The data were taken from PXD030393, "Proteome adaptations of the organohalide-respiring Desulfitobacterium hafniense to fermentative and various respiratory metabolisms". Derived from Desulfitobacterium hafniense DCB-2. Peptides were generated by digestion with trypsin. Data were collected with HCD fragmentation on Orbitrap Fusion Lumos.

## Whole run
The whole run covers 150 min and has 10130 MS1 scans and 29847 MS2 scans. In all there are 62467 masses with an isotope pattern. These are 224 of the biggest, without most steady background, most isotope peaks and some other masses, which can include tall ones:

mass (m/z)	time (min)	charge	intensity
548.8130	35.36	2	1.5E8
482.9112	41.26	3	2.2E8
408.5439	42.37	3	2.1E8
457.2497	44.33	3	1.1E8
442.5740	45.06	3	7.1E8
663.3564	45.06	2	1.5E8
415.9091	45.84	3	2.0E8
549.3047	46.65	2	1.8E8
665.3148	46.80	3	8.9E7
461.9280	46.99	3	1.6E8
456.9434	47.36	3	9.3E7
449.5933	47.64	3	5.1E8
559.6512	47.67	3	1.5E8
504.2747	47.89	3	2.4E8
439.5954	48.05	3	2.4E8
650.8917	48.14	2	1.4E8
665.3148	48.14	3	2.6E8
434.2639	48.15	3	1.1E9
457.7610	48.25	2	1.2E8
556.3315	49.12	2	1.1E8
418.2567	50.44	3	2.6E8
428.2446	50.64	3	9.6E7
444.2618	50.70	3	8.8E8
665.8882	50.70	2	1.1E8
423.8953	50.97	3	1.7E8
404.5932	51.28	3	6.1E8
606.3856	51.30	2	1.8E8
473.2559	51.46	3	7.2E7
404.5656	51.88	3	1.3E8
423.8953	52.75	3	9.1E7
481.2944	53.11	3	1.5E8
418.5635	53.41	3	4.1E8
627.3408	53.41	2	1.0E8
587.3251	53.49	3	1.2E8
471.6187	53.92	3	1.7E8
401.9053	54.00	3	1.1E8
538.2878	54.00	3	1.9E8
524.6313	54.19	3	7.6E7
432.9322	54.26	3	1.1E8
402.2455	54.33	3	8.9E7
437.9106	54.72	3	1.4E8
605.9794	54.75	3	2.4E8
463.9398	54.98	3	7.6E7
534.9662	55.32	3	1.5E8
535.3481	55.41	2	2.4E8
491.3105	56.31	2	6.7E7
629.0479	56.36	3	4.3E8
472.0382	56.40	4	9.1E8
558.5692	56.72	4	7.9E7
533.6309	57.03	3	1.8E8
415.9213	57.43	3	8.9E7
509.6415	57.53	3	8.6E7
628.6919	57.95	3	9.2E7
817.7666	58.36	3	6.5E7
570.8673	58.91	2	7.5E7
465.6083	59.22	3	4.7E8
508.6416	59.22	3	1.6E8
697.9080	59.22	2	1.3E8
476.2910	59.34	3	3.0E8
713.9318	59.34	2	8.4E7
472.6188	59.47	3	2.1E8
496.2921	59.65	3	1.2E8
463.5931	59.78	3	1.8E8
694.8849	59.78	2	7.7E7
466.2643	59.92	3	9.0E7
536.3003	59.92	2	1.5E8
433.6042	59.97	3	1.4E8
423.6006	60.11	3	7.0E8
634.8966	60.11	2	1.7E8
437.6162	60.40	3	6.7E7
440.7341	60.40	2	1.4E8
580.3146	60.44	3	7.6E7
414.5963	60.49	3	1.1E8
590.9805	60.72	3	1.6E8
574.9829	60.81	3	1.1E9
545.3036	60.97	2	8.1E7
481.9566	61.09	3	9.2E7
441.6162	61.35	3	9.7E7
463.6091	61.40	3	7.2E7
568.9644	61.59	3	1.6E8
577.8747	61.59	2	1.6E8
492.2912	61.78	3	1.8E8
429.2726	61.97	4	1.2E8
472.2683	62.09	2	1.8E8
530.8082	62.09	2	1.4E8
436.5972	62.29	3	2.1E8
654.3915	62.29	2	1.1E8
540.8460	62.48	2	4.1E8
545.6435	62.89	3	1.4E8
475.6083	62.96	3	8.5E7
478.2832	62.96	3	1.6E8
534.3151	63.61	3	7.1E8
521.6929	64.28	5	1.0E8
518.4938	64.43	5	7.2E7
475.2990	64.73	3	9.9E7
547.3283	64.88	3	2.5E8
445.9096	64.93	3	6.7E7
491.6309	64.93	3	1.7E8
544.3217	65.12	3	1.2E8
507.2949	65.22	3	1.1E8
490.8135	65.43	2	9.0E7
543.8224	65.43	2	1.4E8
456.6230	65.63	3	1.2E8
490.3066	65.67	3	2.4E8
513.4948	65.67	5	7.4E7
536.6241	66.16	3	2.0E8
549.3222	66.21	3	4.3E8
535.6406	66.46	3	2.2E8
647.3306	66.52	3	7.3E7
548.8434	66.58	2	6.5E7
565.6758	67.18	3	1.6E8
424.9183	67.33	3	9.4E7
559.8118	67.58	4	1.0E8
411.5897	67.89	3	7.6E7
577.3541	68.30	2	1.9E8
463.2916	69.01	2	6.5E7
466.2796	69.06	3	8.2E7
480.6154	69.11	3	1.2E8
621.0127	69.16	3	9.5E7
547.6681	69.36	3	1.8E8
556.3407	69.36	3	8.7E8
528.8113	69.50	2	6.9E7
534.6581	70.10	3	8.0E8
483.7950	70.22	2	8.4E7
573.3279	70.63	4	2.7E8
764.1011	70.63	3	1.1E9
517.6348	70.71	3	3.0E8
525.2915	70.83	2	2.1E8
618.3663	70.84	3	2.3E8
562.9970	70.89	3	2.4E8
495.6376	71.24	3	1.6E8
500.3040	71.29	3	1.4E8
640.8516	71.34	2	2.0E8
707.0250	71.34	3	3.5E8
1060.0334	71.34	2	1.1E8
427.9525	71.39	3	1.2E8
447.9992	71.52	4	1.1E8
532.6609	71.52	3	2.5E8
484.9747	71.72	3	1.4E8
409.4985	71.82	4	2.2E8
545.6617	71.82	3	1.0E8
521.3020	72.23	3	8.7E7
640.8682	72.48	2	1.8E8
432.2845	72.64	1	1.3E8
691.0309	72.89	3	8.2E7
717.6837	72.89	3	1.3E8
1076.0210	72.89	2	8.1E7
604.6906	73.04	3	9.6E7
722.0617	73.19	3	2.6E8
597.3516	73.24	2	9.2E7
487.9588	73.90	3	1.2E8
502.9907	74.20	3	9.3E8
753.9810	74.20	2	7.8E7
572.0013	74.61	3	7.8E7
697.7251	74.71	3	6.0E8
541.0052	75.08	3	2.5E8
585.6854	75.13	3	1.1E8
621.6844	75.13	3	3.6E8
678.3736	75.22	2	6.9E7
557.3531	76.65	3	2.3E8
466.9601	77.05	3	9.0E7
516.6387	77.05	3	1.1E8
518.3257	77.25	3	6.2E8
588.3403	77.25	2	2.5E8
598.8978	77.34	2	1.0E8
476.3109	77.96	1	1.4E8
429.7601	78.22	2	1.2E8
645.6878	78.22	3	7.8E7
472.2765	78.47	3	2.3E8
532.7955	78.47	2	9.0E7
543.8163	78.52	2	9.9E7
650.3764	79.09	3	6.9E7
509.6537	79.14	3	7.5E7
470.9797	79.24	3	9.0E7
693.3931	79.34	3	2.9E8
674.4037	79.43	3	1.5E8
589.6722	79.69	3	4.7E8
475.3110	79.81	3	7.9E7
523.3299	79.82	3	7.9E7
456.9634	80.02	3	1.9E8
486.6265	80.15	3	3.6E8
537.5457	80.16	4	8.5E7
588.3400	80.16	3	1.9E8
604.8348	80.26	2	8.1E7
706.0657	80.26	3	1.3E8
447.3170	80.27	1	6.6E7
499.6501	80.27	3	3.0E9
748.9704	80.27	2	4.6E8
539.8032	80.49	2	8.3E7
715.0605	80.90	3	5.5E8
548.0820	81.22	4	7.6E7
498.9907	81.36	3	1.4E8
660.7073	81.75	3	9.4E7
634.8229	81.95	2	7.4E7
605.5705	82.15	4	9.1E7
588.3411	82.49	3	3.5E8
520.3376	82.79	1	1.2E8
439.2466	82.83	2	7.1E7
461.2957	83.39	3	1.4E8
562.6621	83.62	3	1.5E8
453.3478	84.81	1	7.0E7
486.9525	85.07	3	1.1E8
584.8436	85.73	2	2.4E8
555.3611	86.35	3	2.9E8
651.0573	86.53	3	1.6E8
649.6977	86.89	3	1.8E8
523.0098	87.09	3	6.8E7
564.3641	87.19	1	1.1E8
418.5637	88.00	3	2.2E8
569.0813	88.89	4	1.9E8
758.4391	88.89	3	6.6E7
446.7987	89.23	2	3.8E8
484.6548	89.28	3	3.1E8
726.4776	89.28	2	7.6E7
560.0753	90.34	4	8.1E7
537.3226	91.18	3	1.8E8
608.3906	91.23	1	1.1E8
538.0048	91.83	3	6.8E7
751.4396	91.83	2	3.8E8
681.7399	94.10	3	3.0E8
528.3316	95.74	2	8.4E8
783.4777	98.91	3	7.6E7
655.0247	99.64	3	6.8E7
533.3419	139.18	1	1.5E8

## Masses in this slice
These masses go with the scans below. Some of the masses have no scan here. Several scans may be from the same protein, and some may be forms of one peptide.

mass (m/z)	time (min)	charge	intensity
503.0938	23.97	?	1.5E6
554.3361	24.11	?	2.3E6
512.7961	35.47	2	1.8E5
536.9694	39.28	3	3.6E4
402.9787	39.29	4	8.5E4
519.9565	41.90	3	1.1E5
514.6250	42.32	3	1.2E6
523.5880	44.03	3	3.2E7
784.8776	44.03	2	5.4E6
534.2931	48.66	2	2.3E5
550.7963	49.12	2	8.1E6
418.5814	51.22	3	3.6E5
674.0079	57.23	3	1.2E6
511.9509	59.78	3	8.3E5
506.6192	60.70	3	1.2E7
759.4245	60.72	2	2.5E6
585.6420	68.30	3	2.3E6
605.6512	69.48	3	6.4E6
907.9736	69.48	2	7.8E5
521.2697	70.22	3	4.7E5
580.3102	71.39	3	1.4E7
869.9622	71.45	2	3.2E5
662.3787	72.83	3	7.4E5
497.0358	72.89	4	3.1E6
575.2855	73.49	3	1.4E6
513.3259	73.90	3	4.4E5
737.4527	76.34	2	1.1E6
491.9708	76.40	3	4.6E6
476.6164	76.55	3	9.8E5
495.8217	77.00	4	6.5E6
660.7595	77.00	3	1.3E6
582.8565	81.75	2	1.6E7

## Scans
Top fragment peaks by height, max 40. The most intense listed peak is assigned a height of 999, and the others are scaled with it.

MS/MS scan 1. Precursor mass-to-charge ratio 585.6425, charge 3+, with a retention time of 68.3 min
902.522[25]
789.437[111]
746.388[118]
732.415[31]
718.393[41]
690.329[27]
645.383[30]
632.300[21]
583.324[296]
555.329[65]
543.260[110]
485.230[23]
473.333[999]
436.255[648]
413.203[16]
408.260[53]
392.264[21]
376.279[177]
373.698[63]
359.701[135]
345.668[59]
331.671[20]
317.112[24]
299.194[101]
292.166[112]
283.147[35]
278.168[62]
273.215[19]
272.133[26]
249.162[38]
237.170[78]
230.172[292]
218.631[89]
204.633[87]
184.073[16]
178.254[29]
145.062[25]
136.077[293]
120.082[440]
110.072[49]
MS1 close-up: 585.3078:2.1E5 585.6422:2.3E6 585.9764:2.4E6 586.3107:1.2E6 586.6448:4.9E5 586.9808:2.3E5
Ions assigned: 110.072 is H immonium, 120.082 is F immonium, 136.077 is Y immonium, 145.062 is int GS, 230.172 is intact tag, 237.170 is y2 2+, 272.133 is b2 2+, 317.112 is int GSGD, 345.668 is b3 2+, 376.279 is y1, 473.333 is y2, 543.260 is b2, 645.383 is y4, 690.329 is b3, 732.415 is y5, 789.437 is y6, 902.522 is y7
Likeliest peptide: [TMT6plex]-C[Carbamidomethyl]H[Oxidation]FYIGSGDPK[TMT6plex] [good]

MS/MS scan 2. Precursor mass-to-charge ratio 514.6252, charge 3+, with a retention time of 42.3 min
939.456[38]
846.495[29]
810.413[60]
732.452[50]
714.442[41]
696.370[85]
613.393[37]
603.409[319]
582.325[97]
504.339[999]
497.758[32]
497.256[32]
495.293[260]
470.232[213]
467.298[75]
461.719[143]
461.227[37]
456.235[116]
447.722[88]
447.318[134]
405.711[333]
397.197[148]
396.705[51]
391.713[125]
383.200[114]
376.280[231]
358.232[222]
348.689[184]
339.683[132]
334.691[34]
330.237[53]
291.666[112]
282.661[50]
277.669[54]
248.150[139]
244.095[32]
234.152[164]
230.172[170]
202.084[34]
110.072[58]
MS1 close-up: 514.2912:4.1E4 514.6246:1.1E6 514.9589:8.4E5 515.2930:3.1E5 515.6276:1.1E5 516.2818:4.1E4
Ions assigned: 110.072 is H immonium, 202.084 is int SN, 230.172 is intact tag, 244.095 is int NE, 248.150 is b2 2+, 282.661 is b3-H2O 2+, 291.666 is b3 2+, 330.237 is a1, 339.683 is b4-H2O 2+, 348.689 is b4 2+, 358.232 is b1, 376.280 is y1, 396.705 is b5-H2O 2+, 397.197 is b5-NH3 2+, 405.711 is b5 2+, 447.318 is y2, 461.227 is b6-H2O 2+, 461.719 is b6-NH3 2+, 467.298 is a2, 470.232 is b6 2+, 495.293 is b2, 504.339 is y3, 582.325 is b3, 603.409 is y4, 696.370 is b4, 714.442 is y5-H2O, 732.452 is y5, 810.413 is b5, 846.495 is y6, 939.456 is b6
Likeliest peptide: [TMT6plex]-QHSNNEVGAK[TMT6plex] [firm]

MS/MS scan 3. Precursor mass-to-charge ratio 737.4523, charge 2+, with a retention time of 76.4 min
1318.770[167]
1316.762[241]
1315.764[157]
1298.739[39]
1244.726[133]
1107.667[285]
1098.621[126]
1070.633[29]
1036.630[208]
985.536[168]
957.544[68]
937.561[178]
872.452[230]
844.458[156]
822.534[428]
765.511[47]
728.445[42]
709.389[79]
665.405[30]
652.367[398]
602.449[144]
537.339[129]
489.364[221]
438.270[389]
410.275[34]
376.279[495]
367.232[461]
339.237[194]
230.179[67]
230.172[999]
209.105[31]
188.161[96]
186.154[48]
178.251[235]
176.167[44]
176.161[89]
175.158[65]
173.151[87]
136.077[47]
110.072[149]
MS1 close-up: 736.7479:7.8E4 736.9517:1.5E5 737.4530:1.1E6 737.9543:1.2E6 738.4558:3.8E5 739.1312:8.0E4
Ions assigned: 110.072 is H immonium, 136.077 is Y immonium, 230.172 is intact tag, 339.237 is a1, 367.232 is b1, 376.279 is y1, 410.275 is a2, 438.270 is b2, 489.364 is y2, 537.339 is b3, 602.449 is y3, 652.367 is b4, 709.389 is b5, 728.445 is prec-H2O 2+, 765.511 is y4, 822.534 is y5, 844.458 is a6, 872.452 is b6, 937.561 is y6, 957.544 is a7, 985.536 is b7, 1036.630 is y7, 1070.633 is a8, 1098.621 is b8, 1107.667 is y8
Likeliest peptide: [TMT6plex]-HAVDGYLLK[TMT6plex] [firm]

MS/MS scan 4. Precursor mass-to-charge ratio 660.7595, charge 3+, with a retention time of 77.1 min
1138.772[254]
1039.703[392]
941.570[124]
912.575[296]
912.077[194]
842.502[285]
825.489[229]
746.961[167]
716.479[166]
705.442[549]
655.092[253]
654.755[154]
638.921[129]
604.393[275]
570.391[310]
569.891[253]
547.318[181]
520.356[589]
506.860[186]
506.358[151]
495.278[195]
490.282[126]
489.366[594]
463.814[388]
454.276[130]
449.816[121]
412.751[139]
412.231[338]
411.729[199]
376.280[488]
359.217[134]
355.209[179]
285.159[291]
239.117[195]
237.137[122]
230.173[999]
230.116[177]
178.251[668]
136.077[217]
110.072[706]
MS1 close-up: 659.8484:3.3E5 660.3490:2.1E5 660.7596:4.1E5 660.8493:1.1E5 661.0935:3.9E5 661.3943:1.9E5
Ions assigned: 110.072 is H immonium, 230.173 is intact tag, 237.137 is int VH, 239.117 is int HT, 359.217 is b1, 376.280 is y1, 412.751 is y5-H2O 2+, 463.814 is b4 2+, 489.366 is y2, 520.356 is b5 2+, 569.891 is b6 2+, 570.391 is b6 2+ 13C, 604.393 is y3, 654.755 is prec-H2O 3+, 655.092 is prec-H2O 3+ 13C, 705.442 is y4, 716.479 is b2, 842.502 is y5, 941.570 is y6, 1039.703 is b5, 1138.772 is b6
Likeliest peptide: [TMT6plex]-EK[TMT6plex]PLLVHTDLK[TMT6plex] [firm]

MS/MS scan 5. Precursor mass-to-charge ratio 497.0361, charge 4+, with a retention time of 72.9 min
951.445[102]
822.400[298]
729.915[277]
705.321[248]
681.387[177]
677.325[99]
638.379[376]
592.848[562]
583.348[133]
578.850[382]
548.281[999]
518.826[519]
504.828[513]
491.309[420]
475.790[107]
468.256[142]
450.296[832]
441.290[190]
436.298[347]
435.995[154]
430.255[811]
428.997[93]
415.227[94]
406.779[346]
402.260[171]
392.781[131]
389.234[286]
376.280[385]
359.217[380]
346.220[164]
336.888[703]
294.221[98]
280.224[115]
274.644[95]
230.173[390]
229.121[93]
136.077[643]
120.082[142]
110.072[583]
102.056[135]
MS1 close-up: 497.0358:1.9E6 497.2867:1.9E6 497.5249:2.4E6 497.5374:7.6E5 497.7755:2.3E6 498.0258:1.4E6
Ions assigned: 102.056 is E immonium, 110.072 is H immonium, 120.082 is F immonium, 136.077 is Y immonium, 230.173 is intact tag, 359.217 is b1, 376.280 is y1, 402.260 is a2, 430.255 is b2, 475.790 is b7 2+, 491.309 is y2, 592.848 is b9 2+, 638.379 is y3, 681.387 is b5, 729.915 is y10 2+
Likeliest peptide: [TMT6plex]-EAPPGLRPHYFDK[TMT6plex] [firm]

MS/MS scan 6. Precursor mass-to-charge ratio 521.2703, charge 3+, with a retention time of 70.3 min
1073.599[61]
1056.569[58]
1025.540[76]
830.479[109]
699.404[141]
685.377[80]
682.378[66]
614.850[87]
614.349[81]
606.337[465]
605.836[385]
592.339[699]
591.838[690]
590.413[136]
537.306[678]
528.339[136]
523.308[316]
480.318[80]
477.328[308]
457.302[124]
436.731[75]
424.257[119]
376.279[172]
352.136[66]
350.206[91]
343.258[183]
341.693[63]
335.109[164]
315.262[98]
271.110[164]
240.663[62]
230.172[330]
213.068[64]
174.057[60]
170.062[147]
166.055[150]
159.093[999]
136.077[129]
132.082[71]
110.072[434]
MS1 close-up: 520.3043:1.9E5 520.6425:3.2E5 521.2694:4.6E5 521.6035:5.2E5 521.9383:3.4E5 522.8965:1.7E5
Ions assigned: 110.072 is H immonium, 136.077 is Y immonium, 159.093 is W immonium, 166.055 is y1, 230.172 is intact tag, 315.262 is a1, 343.258 is b1, 352.136 is y2, 424.257 is b5 2+, 457.302 is b2, 528.339 is b3, 537.306 is b7 2+, 605.836 is b8 2+, 606.337 is b8 2+ 13C, 830.479 is b5-NH3, 1056.569 is b7-NH3, 1073.599 is b7
Likeliest peptide: [TMT6plex]-INAYRPEHWM[Oxidation] [good]

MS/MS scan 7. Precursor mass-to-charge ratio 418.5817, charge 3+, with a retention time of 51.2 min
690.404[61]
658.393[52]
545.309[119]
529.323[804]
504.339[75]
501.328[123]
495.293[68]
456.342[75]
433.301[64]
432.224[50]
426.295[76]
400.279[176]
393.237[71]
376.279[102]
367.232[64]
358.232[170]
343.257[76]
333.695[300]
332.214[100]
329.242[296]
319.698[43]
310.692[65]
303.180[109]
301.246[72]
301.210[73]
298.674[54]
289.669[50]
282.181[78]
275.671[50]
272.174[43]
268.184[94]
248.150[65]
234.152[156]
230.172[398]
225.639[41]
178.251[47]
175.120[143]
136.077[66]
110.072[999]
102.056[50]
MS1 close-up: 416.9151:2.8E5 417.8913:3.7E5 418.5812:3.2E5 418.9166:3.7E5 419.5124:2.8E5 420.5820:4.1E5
Ions assigned: 102.056 is E immonium, 110.072 is H immonium, 175.120 is y1, 230.172 is intact tag, 248.150 is b2 2+, 289.669 is b3-H2O 2+, 298.674 is b3 2+, 303.180 is y2, 358.232 is b1, 432.224 is y3, 495.293 is b2, 545.309 is y4, 658.393 is y5
Likeliest peptide: [TMT6plex]-QHTLLEQR [firm]

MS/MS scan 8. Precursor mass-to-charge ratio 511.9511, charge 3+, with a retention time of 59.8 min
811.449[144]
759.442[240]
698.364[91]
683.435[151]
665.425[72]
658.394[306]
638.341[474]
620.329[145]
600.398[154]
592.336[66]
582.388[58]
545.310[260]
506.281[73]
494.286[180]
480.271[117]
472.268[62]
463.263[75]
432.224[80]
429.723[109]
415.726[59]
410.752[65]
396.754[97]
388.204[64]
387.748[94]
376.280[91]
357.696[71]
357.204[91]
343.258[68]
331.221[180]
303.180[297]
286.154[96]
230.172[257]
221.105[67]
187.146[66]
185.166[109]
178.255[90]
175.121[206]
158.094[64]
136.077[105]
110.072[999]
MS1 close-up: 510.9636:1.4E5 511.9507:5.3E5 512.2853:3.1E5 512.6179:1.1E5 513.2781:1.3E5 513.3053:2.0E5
Ions assigned: -
Likeliest peptide: no confident match

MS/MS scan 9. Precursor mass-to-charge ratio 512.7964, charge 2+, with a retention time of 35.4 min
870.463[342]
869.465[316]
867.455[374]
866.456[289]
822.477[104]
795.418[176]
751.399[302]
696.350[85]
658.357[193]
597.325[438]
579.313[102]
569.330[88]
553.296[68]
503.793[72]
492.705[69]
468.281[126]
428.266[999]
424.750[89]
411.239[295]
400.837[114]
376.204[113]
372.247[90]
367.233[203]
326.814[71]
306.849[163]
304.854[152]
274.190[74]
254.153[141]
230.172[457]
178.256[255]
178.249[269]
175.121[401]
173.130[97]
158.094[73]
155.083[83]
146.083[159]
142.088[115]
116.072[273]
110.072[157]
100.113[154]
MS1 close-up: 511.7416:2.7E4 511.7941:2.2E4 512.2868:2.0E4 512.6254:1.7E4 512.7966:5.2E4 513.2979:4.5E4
Ions assigned: 110.072 is H immonium, 155.083 is int PG, 158.094 is y1-NH3, 175.121 is y1, 230.172 is intact tag, 254.153 is int PGV, 274.190 is y2, 367.233 is b1, 376.204 is b5 2+, 411.239 is y4-NH3, 428.266 is y4, 468.281 is b2, 503.793 is prec-H2O 2+, 569.330 is a3, 579.313 is b3-H2O, 597.325 is b3, 658.357 is y6, 751.399 is b5
Likeliest peptide: [TMT6plex]-HTEPGVR [good]

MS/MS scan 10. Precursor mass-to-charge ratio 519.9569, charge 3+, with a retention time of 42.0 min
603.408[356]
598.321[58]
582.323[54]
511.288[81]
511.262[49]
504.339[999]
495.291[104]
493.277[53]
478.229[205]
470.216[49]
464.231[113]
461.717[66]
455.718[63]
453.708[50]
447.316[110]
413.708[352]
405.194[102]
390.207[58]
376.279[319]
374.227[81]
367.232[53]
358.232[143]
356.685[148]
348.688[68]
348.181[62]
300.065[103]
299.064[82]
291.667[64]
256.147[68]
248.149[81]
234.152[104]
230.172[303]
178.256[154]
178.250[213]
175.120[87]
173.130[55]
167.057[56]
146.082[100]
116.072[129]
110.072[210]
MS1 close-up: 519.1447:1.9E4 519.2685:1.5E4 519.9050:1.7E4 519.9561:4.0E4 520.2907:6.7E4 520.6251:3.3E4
Relative to scan 2, the neutral mass is about 16.00 Da heavier. The peaks in common include scan 2's b1, y1, y2, y3 and y4. Moved by the same mass, divided by the ion's charge: scan 2's b2 to 511.288, b2 2+ to 256.147, b3 to 598.321, b4 2+ to 356.685, b5 2+ to 413.708.
Ions assigned: 110.072 is H immonium, 230.172 is intact tag, 256.147 is b2 2+, 356.685 is b4 2+, 358.232 is b1, 376.279 is y1, 405.194 is b5-NH3 2+, 413.708 is b5 2+, 447.316 is y2, 478.229 is b6 2+, 493.277 is b2-H2O, 504.339 is y3, 511.288 is b2, 598.321 is b3, 603.408 is y4
Likeliest peptide: [TMT6plex]-QH[Oxidation]SNNEVGAK[TMT6plex] [fair]

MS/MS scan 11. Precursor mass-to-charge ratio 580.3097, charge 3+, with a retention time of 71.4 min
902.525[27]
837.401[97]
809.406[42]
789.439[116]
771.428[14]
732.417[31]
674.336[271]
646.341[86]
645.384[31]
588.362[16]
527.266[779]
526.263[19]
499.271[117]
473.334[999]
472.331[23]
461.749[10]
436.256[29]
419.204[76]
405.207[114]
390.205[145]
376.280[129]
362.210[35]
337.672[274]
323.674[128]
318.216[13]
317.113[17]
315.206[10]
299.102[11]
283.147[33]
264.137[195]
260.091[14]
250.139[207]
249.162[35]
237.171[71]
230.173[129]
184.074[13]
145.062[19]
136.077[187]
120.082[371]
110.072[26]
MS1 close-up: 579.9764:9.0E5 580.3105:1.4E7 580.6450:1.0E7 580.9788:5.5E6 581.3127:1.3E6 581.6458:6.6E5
Relative to scan 1, this peptide measures about 16.00 Da lighter. Recurring here: scan 1's y1, y2, y2 2+, y4, y5, y6 and y7. Shifted by that mass, divided by the ion's charge: that scan's b2 to 527.266, b2 2+ to 264.137, b3 to 674.336, b3 2+ to 337.672.
Ions assigned: 110.072 is H immonium, 120.082 is F immonium, 136.077 is Y immonium, 145.062 is int GS, 230.173 is intact tag, 237.171 is y2 2+, 260.091 is int SGD, 264.137 is b2 2+, 317.113 is int GSGD, 337.672 is b3 2+, 362.210 is a1, 376.280 is y1, 390.205 is b1, 419.204 is b4 2+, 473.334 is y2, 499.271 is a2, 527.266 is b2, 588.362 is y3, 645.384 is y4, 646.341 is a3, 674.336 is b3, 732.417 is y5, 771.428 is y6-H2O, 789.439 is y6, 809.406 is a4, 837.401 is b4, 902.525 is y7
Likeliest peptide: [TMT6plex]-C[Carbamidomethyl]HFYIGSGDPK[TMT6plex] [firm]

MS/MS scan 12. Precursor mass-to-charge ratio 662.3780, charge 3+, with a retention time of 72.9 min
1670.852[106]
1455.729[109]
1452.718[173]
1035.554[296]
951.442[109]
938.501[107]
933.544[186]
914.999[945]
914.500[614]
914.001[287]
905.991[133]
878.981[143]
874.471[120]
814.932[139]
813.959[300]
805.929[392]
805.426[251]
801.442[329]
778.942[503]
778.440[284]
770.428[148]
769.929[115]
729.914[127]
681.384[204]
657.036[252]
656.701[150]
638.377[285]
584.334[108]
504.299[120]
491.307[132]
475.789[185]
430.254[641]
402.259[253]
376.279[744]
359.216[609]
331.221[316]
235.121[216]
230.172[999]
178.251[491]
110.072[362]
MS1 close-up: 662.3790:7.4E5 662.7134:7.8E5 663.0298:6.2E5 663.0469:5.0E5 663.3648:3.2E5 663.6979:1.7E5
The same neutral mass as scan 5, in a different charge state and at about the same time. Recurring here: scan 5's b1, b2, b5, b7 2+, y1, y2, y3 and y10 2+.
Ions assigned: 110.072 is H immonium, 230.172 is intact tag, 235.121 is int PH, 331.221 is a1, 359.216 is b1, 376.279 is y1, 402.259 is a2, 430.254 is b2, 475.789 is b7 2+, 491.307 is y2, 584.334 is b9-NH3 2+, 638.377 is y3, 656.701 is prec-NH3 3+, 657.036 is prec-NH3 3+ 13C, 681.384 is b5, 729.914 is y10 2+, 769.929 is y11-NH3 2+, 770.428 is y11-NH3 2+ 13C, 778.440 is y11 2+, 778.942 is y11 2+ 13C, 801.442 is y4, 805.426 is b12 2+, 805.929 is b12 2+ 13C, 813.959 is y12 2+, 933.544 is b7-NH3, 938.501 is y5, 1035.554 is y6
Likeliest peptide: [TMT6plex]-EAPPGLRPHYFDK[TMT6plex] [firm]

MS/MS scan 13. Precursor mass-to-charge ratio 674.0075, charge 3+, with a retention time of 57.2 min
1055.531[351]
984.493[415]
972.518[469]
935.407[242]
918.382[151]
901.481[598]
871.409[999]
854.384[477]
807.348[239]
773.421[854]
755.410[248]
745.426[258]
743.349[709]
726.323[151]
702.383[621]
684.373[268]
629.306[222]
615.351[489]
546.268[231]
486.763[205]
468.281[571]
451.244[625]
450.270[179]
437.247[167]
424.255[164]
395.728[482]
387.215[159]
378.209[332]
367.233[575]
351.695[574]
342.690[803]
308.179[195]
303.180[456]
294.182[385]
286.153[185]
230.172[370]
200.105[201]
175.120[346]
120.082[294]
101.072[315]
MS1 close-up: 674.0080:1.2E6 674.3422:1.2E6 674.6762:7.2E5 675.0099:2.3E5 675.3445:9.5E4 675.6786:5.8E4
Ions assigned: 101.072 is Q immonium, 120.082 is F immonium, 175.120 is y1, 200.105 is int AQ, 230.172 is intact tag, 286.153 is y2-NH3, 303.180 is y2, 308.179 is b3 2+, 342.690 is b4-H2O 2+, 351.695 is b4 2+, 367.233 is b1, 378.209 is b5-H2O 2+, 387.215 is b5 2+, 450.270 is b2-H2O, 451.244 is b6 2+, 468.281 is b2, 486.763 is b7 2+, 546.268 is y4, 615.351 is b3, 629.306 is y5-CH4SO, 684.373 is b4-H2O, 702.383 is b4, 743.349 is y6-CH4SO, 745.426 is a5, 755.410 is b5-H2O, 773.421 is b5, 807.348 is y6, 871.409 is y7-CH4SO, 901.481 is b6, 918.382 is y7-NH3, 935.407 is y7, 972.518 is b7, 984.493 is y8-CH4SO, 1055.531 is y9-CH4SO
Likeliest peptide: [TMT6plex]-HTFSAQAIQNM[Oxidation]NEQR [firm]

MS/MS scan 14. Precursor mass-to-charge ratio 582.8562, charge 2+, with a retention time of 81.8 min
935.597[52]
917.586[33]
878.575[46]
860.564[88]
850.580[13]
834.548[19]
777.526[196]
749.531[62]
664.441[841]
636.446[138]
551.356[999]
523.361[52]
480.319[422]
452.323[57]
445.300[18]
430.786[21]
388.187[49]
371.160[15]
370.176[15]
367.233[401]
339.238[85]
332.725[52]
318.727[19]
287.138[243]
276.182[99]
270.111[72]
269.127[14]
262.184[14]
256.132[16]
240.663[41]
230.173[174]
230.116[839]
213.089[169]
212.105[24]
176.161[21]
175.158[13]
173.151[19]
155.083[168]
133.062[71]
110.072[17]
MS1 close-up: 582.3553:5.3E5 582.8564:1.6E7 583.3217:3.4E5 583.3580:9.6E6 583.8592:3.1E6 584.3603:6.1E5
Ions assigned: 110.072 is H immonium, 133.062 is y1, 155.083 is int GP, 212.105 is y2-H2O, 213.089 is y2-NH3, 230.116 is y2, 230.173 is intact tag, 256.132 is int TGP, 269.127 is y3-H2O, 270.111 is y3-NH3, 287.138 is y3, 332.725 is b4 2+, 339.238 is a1, 367.233 is b1, 370.176 is y4-H2O, 371.160 is y4-NH3, 388.187 is y4, 430.786 is b6-H2O 2+, 452.323 is a2, 480.319 is b2, 523.361 is a3, 551.356 is b3, 636.446 is a4, 664.441 is b4, 749.531 is a5, 777.526 is b5, 850.580 is a6, 860.564 is b6-H2O, 878.575 is b6, 917.586 is b7-H2O, 935.597 is b7
Likeliest peptide: [TMT6plex]-HLALITGPN [firm]

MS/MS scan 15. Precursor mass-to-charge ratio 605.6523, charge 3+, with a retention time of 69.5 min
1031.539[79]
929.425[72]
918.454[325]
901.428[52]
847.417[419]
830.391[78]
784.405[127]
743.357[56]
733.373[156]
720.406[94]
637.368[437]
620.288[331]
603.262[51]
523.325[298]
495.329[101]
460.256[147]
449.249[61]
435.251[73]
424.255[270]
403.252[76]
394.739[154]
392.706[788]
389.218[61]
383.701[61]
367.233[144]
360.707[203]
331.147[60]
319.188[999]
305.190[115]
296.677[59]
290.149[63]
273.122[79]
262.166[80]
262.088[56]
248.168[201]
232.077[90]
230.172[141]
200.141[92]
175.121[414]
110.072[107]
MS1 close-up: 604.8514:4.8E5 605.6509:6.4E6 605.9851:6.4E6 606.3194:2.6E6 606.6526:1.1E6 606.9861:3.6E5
Ions assigned: 110.072 is H immonium, 175.121 is y1, 230.172 is intact tag, 232.077 is int C[Carbamidomethyl]A, 262.088 is int NM[Oxidation], 262.166 is b3 2+, 273.122 is y2-NH3, 290.149 is y2, 319.188 is b4 2+, 331.147 is int C[Carbamidomethyl]AV, 367.233 is b1, 383.701 is b5-H2O 2+, 389.218 is y3, 392.706 is b5 2+, 424.255 is b2, 449.249 is b6 2+, 460.256 is y4, 495.329 is a3, 523.325 is b3, 603.262 is y5-NH3, 620.288 is y5, 637.368 is b4, 720.406 is b5-CH4SO, 733.373 is y6, 784.405 is b5, 830.391 is y7-NH3, 847.417 is y7, 901.428 is y8-NH3, 918.454 is y8, 1031.539 is y9
Likeliest peptide: [TMT6plex]-HGVNM[Oxidation]LANIC[Carbamidomethyl]AVDR [firm]

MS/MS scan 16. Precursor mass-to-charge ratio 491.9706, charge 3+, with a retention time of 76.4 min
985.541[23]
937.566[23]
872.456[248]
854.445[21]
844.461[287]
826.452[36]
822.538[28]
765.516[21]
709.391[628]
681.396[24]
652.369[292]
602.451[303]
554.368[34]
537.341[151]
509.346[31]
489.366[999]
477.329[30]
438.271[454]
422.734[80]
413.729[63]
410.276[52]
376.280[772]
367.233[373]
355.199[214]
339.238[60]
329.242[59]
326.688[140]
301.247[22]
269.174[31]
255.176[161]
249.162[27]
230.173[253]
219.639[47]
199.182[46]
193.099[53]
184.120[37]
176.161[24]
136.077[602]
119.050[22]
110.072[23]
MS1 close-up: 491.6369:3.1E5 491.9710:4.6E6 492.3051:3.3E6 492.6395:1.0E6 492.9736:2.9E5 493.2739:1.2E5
The same neutral mass as scan 3, at another charge and at about the same time. The peaks in common include scan 3's b6, b7, y1, y2, y3, y4, y5 and y6.
Ions assigned: 110.072 is H immonium, 136.077 is Y immonium, 184.120 is b1 2+, 219.639 is b2 2+, 230.173 is intact tag, 269.174 is b3 2+, 326.688 is b4 2+, 339.238 is a1, 355.199 is b5 2+, 367.233 is b1, 376.280 is y1, 410.276 is a2, 438.271 is b2, 489.366 is y2, 509.346 is a3, 537.341 is b3, 602.451 is y3, 652.369 is b4, 681.396 is a5, 709.391 is b5, 765.516 is y4, 822.538 is y5, 844.461 is a6, 854.445 is b6-H2O, 872.456 is b6, 937.566 is y6, 985.541 is b7
Likeliest peptide: [TMT6plex]-HAVDGYLLK[TMT6plex] [firm]

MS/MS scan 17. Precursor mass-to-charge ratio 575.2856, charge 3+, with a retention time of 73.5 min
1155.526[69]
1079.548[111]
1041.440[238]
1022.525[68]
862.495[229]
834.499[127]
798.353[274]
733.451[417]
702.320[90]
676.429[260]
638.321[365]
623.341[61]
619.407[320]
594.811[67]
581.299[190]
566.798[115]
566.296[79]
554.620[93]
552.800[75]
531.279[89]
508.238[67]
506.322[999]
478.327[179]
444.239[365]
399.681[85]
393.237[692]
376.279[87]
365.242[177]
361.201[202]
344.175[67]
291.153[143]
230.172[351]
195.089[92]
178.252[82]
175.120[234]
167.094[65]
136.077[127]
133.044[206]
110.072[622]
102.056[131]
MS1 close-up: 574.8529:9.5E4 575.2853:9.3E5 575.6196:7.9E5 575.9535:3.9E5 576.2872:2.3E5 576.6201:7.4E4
Ions assigned: 102.056 is E immonium, 110.072 is H immonium, 133.044 is C(cam) immonium, 136.077 is Y immonium, 167.094 is int GH-CO, 175.120 is y1, 195.089 is int GH, 230.172 is intact tag, 344.175 is y2-NH3, 361.201 is y2, 365.242 is a1, 393.237 is b1, 444.239 is y3-CH4SO, 478.327 is a2, 506.322 is b2, 508.238 is y3, 581.299 is y4-CH4SO, 619.407 is b3, 638.321 is y5-CH4SO, 676.429 is b4, 702.320 is y5, 733.451 is b5, 798.353 is y6-CH4SO, 834.499 is a6, 862.495 is b6, 1022.525 is b7, 1041.440 is y9-CH4SO, 1079.548 is b8
Likeliest peptide: [TMT6plex]-YIIGGEC[Carbamidomethyl]GHM[Oxidation]WR [firm]

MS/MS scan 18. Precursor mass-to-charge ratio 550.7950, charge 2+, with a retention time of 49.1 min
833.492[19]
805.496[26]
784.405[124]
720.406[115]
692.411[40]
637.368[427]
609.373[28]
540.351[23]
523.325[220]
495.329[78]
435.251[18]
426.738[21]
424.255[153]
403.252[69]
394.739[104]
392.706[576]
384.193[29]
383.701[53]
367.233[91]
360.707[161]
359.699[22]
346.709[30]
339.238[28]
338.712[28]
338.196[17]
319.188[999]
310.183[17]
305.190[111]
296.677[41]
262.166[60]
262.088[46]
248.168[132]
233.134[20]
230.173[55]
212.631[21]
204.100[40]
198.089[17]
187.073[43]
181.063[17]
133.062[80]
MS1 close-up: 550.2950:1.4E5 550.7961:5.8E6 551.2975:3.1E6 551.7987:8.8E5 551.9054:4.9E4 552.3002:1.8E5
Relative to scan 15, this peptide measures about 714.36 Da lighter. Shared peaks include scan 15's b1, b2, b3, b4, b4 2+, b5 and b5 2+. Moved by the same mass: scan 15's y7 to 133.062 (y1 here), y8 to 204.100 (y2 here).
Ions assigned: 133.062 is y1, 187.073 is y2-NH3, 204.100 is y2, 230.173 is intact tag, 262.088 is int NM[Oxidation], 310.183 is b4-H2O 2+, 319.188 is b4 2+, 339.238 is a1, 367.233 is b1, 383.701 is b5-H2O 2+, 384.193 is b5-NH3 2+, 392.706 is b5 2+, 424.255 is b2, 495.329 is a3, 523.325 is b3, 609.373 is a4, 637.368 is b4, 720.406 is b5-CH4SO, 784.405 is b5, 833.492 is b6-CH4SO
Likeliest peptide: [TMT6plex]-HGVNM[Oxidation]LAN [firm]

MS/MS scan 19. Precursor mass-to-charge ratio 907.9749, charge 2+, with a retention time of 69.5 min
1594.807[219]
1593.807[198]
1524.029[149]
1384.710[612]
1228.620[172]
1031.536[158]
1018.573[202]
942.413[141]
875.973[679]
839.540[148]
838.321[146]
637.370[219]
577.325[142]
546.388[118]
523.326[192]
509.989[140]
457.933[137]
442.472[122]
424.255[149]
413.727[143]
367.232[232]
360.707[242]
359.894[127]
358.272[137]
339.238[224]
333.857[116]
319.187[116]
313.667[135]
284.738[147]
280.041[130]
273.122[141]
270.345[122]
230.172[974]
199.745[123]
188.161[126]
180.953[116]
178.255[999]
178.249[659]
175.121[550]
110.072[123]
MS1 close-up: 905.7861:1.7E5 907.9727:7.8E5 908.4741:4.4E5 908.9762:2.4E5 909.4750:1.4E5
Same neutral mass as scan 15, in a different charge state and at about the same time. The peaks in common include that scan's b1, b2, b3, b4, y1 and y9.
Ions assigned: 110.072 is H immonium, 175.121 is y1, 230.172 is intact tag, 273.122 is y2-NH3, 339.238 is a1, 367.232 is b1, 424.255 is b2, 523.326 is b3, 637.370 is b4, 875.973 is prec-CH4SO 2+, 1018.573 is b8-CH4SO, 1031.536 is y9, 1228.620 is y11-CH4SO, 1384.710 is y13-CH4SO
Likeliest peptide: [TMT6plex]-HGVNM[Oxidation]LANIC[Carbamidomethyl]AVDR [good]

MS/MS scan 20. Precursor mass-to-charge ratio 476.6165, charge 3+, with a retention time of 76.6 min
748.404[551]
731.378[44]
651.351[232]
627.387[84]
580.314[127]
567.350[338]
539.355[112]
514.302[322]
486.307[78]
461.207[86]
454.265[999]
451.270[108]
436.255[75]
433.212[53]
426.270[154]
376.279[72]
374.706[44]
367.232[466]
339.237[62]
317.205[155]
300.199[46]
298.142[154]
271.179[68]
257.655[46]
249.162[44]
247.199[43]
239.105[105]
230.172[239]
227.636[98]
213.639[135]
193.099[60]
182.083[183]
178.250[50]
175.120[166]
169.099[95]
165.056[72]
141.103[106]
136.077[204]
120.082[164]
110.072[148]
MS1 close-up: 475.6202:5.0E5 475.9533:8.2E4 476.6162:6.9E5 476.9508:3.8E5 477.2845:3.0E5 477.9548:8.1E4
Ions assigned: 110.072 is H immonium, 136.077 is Y immonium, 141.103 is int PA-CO, 169.099 is int PA, 175.120 is y1, 227.636 is b2 2+, 230.172 is intact tag, 271.179 is y2-NH3, 298.142 is int PAE, 317.205 is b1, 374.706 is y6 2+, 426.270 is a2, 436.255 is b2-H2O, 451.270 is y3, 454.265 is b2, 461.207 is int PAEY, 539.355 is a3, 567.350 is b3, 580.314 is y4, 651.351 is y5, 731.378 is y6-NH3, 748.404 is y6
Likeliest peptide: [TMT6plex]-SHLIPAEYIR [firm]

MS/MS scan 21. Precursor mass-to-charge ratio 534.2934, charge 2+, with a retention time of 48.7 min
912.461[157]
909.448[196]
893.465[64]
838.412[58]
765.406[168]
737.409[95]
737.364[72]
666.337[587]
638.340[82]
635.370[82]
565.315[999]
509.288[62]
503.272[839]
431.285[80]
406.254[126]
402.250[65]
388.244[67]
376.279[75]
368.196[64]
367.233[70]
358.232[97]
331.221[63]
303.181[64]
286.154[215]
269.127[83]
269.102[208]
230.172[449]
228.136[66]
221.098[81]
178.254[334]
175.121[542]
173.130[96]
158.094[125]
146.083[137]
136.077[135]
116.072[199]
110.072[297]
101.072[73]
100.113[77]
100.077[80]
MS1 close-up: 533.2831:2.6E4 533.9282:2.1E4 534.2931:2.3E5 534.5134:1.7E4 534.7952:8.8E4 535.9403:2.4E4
Ions assigned: 101.072 is Q immonium, 136.077 is Y immonium, 158.094 is y1-NH3, 175.121 is y1, 228.136 is int VQ, 230.172 is intact tag, 286.154 is y2-NH3, 303.181 is y2, 331.221 is b1, 388.244 is b2, 402.250 is y3, 503.272 is b3, 565.315 is y4, 638.340 is a4, 666.337 is b4, 737.364 is y6, 737.409 is a5, 765.406 is b5, 893.465 is b6
Likeliest peptide: [TMT6plex]-TGN[Deamidated]YVQR [firm]

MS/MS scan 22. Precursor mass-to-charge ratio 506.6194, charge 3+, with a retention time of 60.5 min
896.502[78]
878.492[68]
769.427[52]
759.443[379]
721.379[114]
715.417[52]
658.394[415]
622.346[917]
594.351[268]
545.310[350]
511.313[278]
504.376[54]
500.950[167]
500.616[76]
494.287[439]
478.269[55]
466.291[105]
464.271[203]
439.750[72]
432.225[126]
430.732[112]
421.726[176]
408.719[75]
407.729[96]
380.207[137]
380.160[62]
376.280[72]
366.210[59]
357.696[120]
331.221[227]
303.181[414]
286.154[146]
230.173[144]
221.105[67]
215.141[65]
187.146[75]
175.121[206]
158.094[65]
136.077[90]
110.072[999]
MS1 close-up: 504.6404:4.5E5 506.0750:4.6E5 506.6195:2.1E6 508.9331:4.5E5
Compared with scan 7, this peptide measures about 264.11 Da heavier. Recurring here: scan 7's y1, y2, y3, y4 and y5. Moved by the same mass, divided by the ion's charge: that scan's b1 to 622.346 (b3 here), b2 2+ to 380.207 (b4 2+ here), b3 2+ to 430.732 (b5 2+ here).
Ions assigned: 110.072 is H immonium, 136.077 is Y immonium, 158.094 is y1-NH3, 175.121 is y1, 187.146 is int TL-CO, 215.141 is int TL, 230.173 is intact tag, 286.154 is y2-NH3, 303.181 is y2, 331.221 is b1, 380.207 is b4 2+, 421.726 is b5-H2O 2+, 430.732 is b5 2+, 432.225 is y3, 439.750 is y7-H2O 2+, 466.291 is a2, 478.269 is b6-H2O 2+, 494.287 is b2, 500.616 is prec-H2O 3+, 545.310 is y4, 594.351 is a3, 622.346 is b3, 658.394 is y5, 759.443 is y6, 878.492 is y7-H2O, 896.502 is y7
Likeliest peptide: [TMT6plex]-TYQHTLLEQR [firm]

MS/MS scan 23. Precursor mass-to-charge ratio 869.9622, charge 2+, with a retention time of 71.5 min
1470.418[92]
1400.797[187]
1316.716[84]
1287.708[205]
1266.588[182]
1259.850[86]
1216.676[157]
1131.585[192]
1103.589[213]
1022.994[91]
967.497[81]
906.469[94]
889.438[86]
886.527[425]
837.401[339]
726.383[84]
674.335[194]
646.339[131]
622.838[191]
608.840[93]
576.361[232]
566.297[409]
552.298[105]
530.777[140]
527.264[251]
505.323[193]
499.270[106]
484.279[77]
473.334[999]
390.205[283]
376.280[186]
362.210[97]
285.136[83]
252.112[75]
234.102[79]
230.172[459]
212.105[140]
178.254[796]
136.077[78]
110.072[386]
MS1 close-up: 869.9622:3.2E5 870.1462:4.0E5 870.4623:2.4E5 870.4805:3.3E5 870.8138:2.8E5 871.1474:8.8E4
The same neutral mass as scan 11, in a different charge state and at about the same time. Recurring here: that scan's b1, b2, b3, b4, y1 and y2.
Ions assigned: 110.072 is H immonium, 136.077 is Y immonium, 230.172 is intact tag, 362.210 is a1, 376.280 is y1, 390.205 is b1, 473.334 is y2, 499.270 is a2, 527.264 is b2, 646.339 is a3, 674.335 is b3, 837.401 is b4, 1266.588 is b9
Likeliest peptide: [TMT6plex]-C[Carbamidomethyl]HFYIGSGDPK[TMT6plex] [firm]

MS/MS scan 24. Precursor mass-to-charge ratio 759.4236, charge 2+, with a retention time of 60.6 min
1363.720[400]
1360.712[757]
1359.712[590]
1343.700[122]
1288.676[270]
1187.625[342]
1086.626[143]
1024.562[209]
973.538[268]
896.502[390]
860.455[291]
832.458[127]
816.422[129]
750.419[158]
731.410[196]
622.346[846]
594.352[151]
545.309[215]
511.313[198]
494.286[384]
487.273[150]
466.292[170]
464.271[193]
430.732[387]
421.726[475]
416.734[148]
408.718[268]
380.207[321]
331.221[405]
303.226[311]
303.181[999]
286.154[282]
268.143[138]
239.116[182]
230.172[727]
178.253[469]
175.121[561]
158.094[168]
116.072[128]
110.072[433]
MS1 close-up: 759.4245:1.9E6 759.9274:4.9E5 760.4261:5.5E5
Same neutral mass as scan 22, in a different charge state and at about the same time. Recurring here: scan 22's b1, b2, b3, b5 2+, y1, y2, y4 and y7.
Ions assigned: 110.072 is H immonium, 158.094 is y1-NH3, 175.121 is y1, 230.172 is intact tag, 239.116 is int HT, 286.154 is y2-NH3, 303.181 is y2, 303.226 is a1, 331.221 is b1, 421.726 is b5-H2O 2+, 430.732 is b5 2+, 466.292 is a2, 487.273 is b6 2+, 494.286 is b2, 545.309 is y4, 594.352 is a3, 622.346 is b3, 750.419 is prec-H2O 2+, 832.458 is a5, 860.455 is b5, 896.502 is y7, 973.538 is b6, 1024.562 is y8, 1086.626 is b7, 1187.625 is y9
Likeliest peptide: [TMT6plex]-TYQHTLLEQR [firm]

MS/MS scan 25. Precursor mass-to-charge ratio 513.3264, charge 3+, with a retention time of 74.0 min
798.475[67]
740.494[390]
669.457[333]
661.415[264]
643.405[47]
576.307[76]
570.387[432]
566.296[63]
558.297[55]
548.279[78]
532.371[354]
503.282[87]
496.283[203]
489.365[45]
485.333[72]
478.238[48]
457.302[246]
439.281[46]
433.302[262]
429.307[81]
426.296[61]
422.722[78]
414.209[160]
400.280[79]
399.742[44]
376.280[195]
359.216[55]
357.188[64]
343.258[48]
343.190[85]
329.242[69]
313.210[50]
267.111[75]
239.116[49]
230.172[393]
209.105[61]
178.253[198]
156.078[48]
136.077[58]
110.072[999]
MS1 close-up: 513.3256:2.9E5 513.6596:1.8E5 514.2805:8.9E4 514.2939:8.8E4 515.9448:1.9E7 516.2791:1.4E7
Ions assigned: 110.072 is H immonium, 209.105 is int AH, 230.172 is intact tag, 239.116 is int HE-CO, 267.111 is int HE, 376.280 is y1, 399.742 is y5 2+, 429.307 is a3, 433.302 is y2, 439.281 is b7 2+, 457.302 is b3, 532.371 is y3, 570.387 is b4, 643.405 is y4-H2O, 661.415 is y4, 669.457 is b5, 740.494 is b6, 798.475 is y5
Likeliest peptide: [TMT6plex]-GGILVAHEVGK[TMT6plex] [firm]

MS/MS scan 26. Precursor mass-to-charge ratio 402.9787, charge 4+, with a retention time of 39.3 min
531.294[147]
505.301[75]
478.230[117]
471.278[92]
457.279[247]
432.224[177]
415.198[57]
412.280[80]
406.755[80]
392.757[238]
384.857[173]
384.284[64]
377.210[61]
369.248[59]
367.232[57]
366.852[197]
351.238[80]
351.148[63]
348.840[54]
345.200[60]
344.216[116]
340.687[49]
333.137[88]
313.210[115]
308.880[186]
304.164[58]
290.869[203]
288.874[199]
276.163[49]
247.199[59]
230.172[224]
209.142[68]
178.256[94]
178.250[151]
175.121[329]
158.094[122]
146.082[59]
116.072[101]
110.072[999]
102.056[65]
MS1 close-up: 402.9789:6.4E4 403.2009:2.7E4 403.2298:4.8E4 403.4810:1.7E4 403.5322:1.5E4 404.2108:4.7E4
Ions assigned: 102.056 is E immonium, 110.072 is H immonium, 158.094 is y1-NH3, 175.121 is y1, 230.172 is intact tag, 304.164 is y2, 406.755 is b5 2+, 415.198 is y3-NH3, 432.224 is y3, 471.278 is b6 2+, 531.294 is y4
Likeliest peptide: [TMT6plex]-RLQGQEHVQER [firm]

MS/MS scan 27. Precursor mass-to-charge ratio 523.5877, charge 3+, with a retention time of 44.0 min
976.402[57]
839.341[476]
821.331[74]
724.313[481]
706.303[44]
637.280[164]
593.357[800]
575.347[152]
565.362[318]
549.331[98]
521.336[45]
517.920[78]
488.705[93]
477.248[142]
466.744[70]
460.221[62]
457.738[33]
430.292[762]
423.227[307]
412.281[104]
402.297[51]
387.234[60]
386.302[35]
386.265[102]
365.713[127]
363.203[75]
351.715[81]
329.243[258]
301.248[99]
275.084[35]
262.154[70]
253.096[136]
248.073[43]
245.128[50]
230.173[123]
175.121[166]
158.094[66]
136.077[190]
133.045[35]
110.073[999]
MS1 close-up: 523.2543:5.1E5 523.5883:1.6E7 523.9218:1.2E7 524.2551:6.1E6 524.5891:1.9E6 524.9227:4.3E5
Ions assigned: 110.073 is H immonium, 133.045 is C(cam) immonium, 136.077 is Y immonium, 158.094 is y1-NH3, 175.121 is y1, 230.173 is intact tag, 245.128 is y2-NH3, 248.073 is int SC[Carbamidomethyl], 253.096 is int HD, 262.154 is y2, 275.084 is int C[Carbamidomethyl]N, 301.248 is a1, 329.243 is b1, 363.203 is y3, 365.713 is b4 2+, 402.297 is a2, 412.281 is b2-H2O, 423.227 is b5 2+, 430.292 is b2, 457.738 is b6-H2O 2+, 460.221 is y4-NH3, 466.744 is b6 2+, 477.248 is y4, 488.705 is y8 2+, 565.362 is a3, 575.347 is b3-H2O, 593.357 is b3, 637.280 is y5, 706.303 is y6-H2O, 724.313 is y6, 821.331 is y7-H2O, 839.341 is y7, 976.402 is y8
Likeliest peptide: [TMT6plex]-VTYHDSC[Carbamidomethyl]NTSR [firm]

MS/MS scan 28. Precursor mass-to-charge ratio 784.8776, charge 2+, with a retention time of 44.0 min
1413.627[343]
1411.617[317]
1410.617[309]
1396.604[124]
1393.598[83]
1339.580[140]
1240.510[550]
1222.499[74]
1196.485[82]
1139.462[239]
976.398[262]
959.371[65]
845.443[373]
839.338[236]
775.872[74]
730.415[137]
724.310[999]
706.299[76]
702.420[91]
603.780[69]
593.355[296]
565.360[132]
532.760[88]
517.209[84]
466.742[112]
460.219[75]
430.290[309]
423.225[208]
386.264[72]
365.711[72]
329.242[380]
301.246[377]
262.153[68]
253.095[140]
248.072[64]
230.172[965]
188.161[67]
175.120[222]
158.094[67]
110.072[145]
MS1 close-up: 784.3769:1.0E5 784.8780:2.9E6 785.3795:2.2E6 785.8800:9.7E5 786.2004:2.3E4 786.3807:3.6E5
The same neutral mass as scan 27, in a different charge state and at about the same time. The peaks in common include that scan's b3, b5 2+, b6 2+, y1, y2, y6, y7 and y8.
Ions assigned: 110.072 is H immonium, 158.094 is y1-NH3, 175.120 is y1, 230.172 is intact tag, 248.072 is int SC[Carbamidomethyl], 253.095 is int HD, 262.153 is y2, 301.246 is a1, 329.242 is b1, 423.225 is b5 2+, 430.290 is b2, 460.219 is y4-NH3, 466.742 is b6 2+, 517.209 is int TYHD, 565.360 is a3, 593.355 is b3, 603.780 is b8 2+, 702.420 is a4, 706.299 is y6-H2O, 724.310 is y6, 730.415 is b4, 775.872 is prec-H2O 2+, 839.338 is y7, 845.443 is b5, 959.371 is y8-NH3, 976.398 is y8, 1139.462 is y9, 1222.499 is y10-H2O, 1240.510 is y10
Likeliest peptide: [TMT6plex]-VTYHDSC[Carbamidomethyl]NTSR [firm]

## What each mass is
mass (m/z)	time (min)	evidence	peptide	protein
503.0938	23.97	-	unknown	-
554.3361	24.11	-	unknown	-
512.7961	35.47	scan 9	[TMT6plex]-HTEPGVR	efp
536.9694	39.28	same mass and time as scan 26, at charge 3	[TMT6plex]-RLQGQEHVQER	Cobalamin (Vitamin B12) biosynthesis CbiG protein (B8G237)
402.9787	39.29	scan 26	[TMT6plex]-RLQGQEHVQER	Cobalamin (Vitamin B12) biosynthesis CbiG protein (B8G237)
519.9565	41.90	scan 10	[TMT6plex]-QH[Oxidation]SNNEVGAK[TMT6plex] (uncertain)	Glycosyl transferase family 2 (B8FWH7), if the peptide is right
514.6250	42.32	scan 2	[TMT6plex]-QHSNNEVGAK[TMT6plex]	Glycosyl transferase family 2 (B8FWH7)
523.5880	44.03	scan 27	[TMT6plex]-VTYHDSC[Carbamidomethyl]NTSR	4Fe-4S ferredoxin, iron-sulfur binding (B8G0Q6)
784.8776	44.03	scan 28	[TMT6plex]-VTYHDSC[Carbamidomethyl]NTSR	4Fe-4S ferredoxin, iron-sulfur binding (B8G0Q6)
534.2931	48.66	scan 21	[TMT6plex]-TGN[Deamidated]YVQR	efp
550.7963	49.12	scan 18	[TMT6plex]-HGVNM[Oxidation]LAN	4Fe-4S ferredoxin, iron-sulfur binding (B8G0Q6)
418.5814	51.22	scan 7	[TMT6plex]-QHTLLEQR	mutS
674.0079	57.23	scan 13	[TMT6plex]-HTFSAQAIQNM[Oxidation]NEQR	Cobalamin (Vitamin B12) biosynthesis CbiG protein (B8G237)
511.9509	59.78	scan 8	unknown	-
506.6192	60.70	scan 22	[TMT6plex]-TYQHTLLEQR	mutS
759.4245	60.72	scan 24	[TMT6plex]-TYQHTLLEQR	mutS
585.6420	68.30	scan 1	[TMT6plex]-C[Carbamidomethyl]H[Oxidation]FYIGSGDPK[TMT6plex]	4Fe-4S ferredoxin, iron-sulfur binding (B8G0Q6)
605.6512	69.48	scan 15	[TMT6plex]-HGVNM[Oxidation]LANIC[Carbamidomethyl]AVDR	4Fe-4S ferredoxin, iron-sulfur binding (B8G0Q6)
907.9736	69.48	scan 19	[TMT6plex]-HGVNM[Oxidation]LANIC[Carbamidomethyl]AVDR	4Fe-4S ferredoxin, iron-sulfur binding (B8G0Q6)
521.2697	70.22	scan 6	[TMT6plex]-INAYRPEHWM[Oxidation]	mutS
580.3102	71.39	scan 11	[TMT6plex]-C[Carbamidomethyl]HFYIGSGDPK[TMT6plex]	4Fe-4S ferredoxin, iron-sulfur binding (B8G0Q6)
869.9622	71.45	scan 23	[TMT6plex]-C[Carbamidomethyl]HFYIGSGDPK[TMT6plex]	4Fe-4S ferredoxin, iron-sulfur binding (B8G0Q6)
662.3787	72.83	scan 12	[TMT6plex]-EAPPGLRPHYFDK[TMT6plex]	Cobalamin (Vitamin B12) biosynthesis CbiG protein (B8G237)
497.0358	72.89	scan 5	[TMT6plex]-EAPPGLRPHYFDK[TMT6plex]	Cobalamin (Vitamin B12) biosynthesis CbiG protein (B8G237)
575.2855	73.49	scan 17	[TMT6plex]-YIIGGEC[Carbamidomethyl]GHM[Oxidation]WR	4Fe-4S ferredoxin, iron-sulfur binding (B8G0Q6)
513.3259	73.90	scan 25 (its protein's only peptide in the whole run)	[TMT6plex]-GGILVAHEVGK[TMT6plex]	pyrE (rests on one peptide)
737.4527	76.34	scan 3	[TMT6plex]-HAVDGYLLK[TMT6plex]	mutS
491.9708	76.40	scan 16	[TMT6plex]-HAVDGYLLK[TMT6plex]	mutS
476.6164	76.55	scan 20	[TMT6plex]-SHLIPAEYIR	mutS
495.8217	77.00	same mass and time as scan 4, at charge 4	[TMT6plex]-EK[TMT6plex]PLLVHTDLK[TMT6plex]	Glycosyl transferase family 2 (B8FWH7)
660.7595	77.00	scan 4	[TMT6plex]-EK[TMT6plex]PLLVHTDLK[TMT6plex]	Glycosyl transferase family 2 (B8FWH7)
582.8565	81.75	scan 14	[TMT6plex]-HLALITGPN	mutS

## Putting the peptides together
- Scans 1, 11, 15, 17, 18, 19, 23, 27 and 28: 5 peptides of 4Fe-4S ferredoxin, iron-sulfur binding (Dhaf_0257, B8G0Q6). These scans cover residues 106-116, 324-335, 399-409 and 476-489 of its 542 residues.
- Scans 2 and 4: 2 peptides of Glycosyl transferase family 2 (Dhaf_4473, B8FWH7). These scans cover residues 118-128 and 214-223 of its 309 residues. Scan 10 may belong here too.
- Scans 3, 6, 7, 14, 16, 20, 22 and 24: 6 peptides of DNA mismatch repair protein MutS (mutS, B8FWE9). These scans cover residues 66-74, 191-200, 240-249, 468-477 and 595-603 of its 850 residues.
- Scans 5, 12, 13 and 26: 3 peptides of Cobalamin (Vitamin B12) biosynthesis CbiG protein (Dhaf_1299, B8G237). These scans cover residues 36-46, 51-63 and 313-327 of its 379 residues.
- Scans 9 and 21: 2 peptides of Elongation factor P (efp, B8FQ76). These scans cover residues 135-141 and 178-184 of its 185 residues.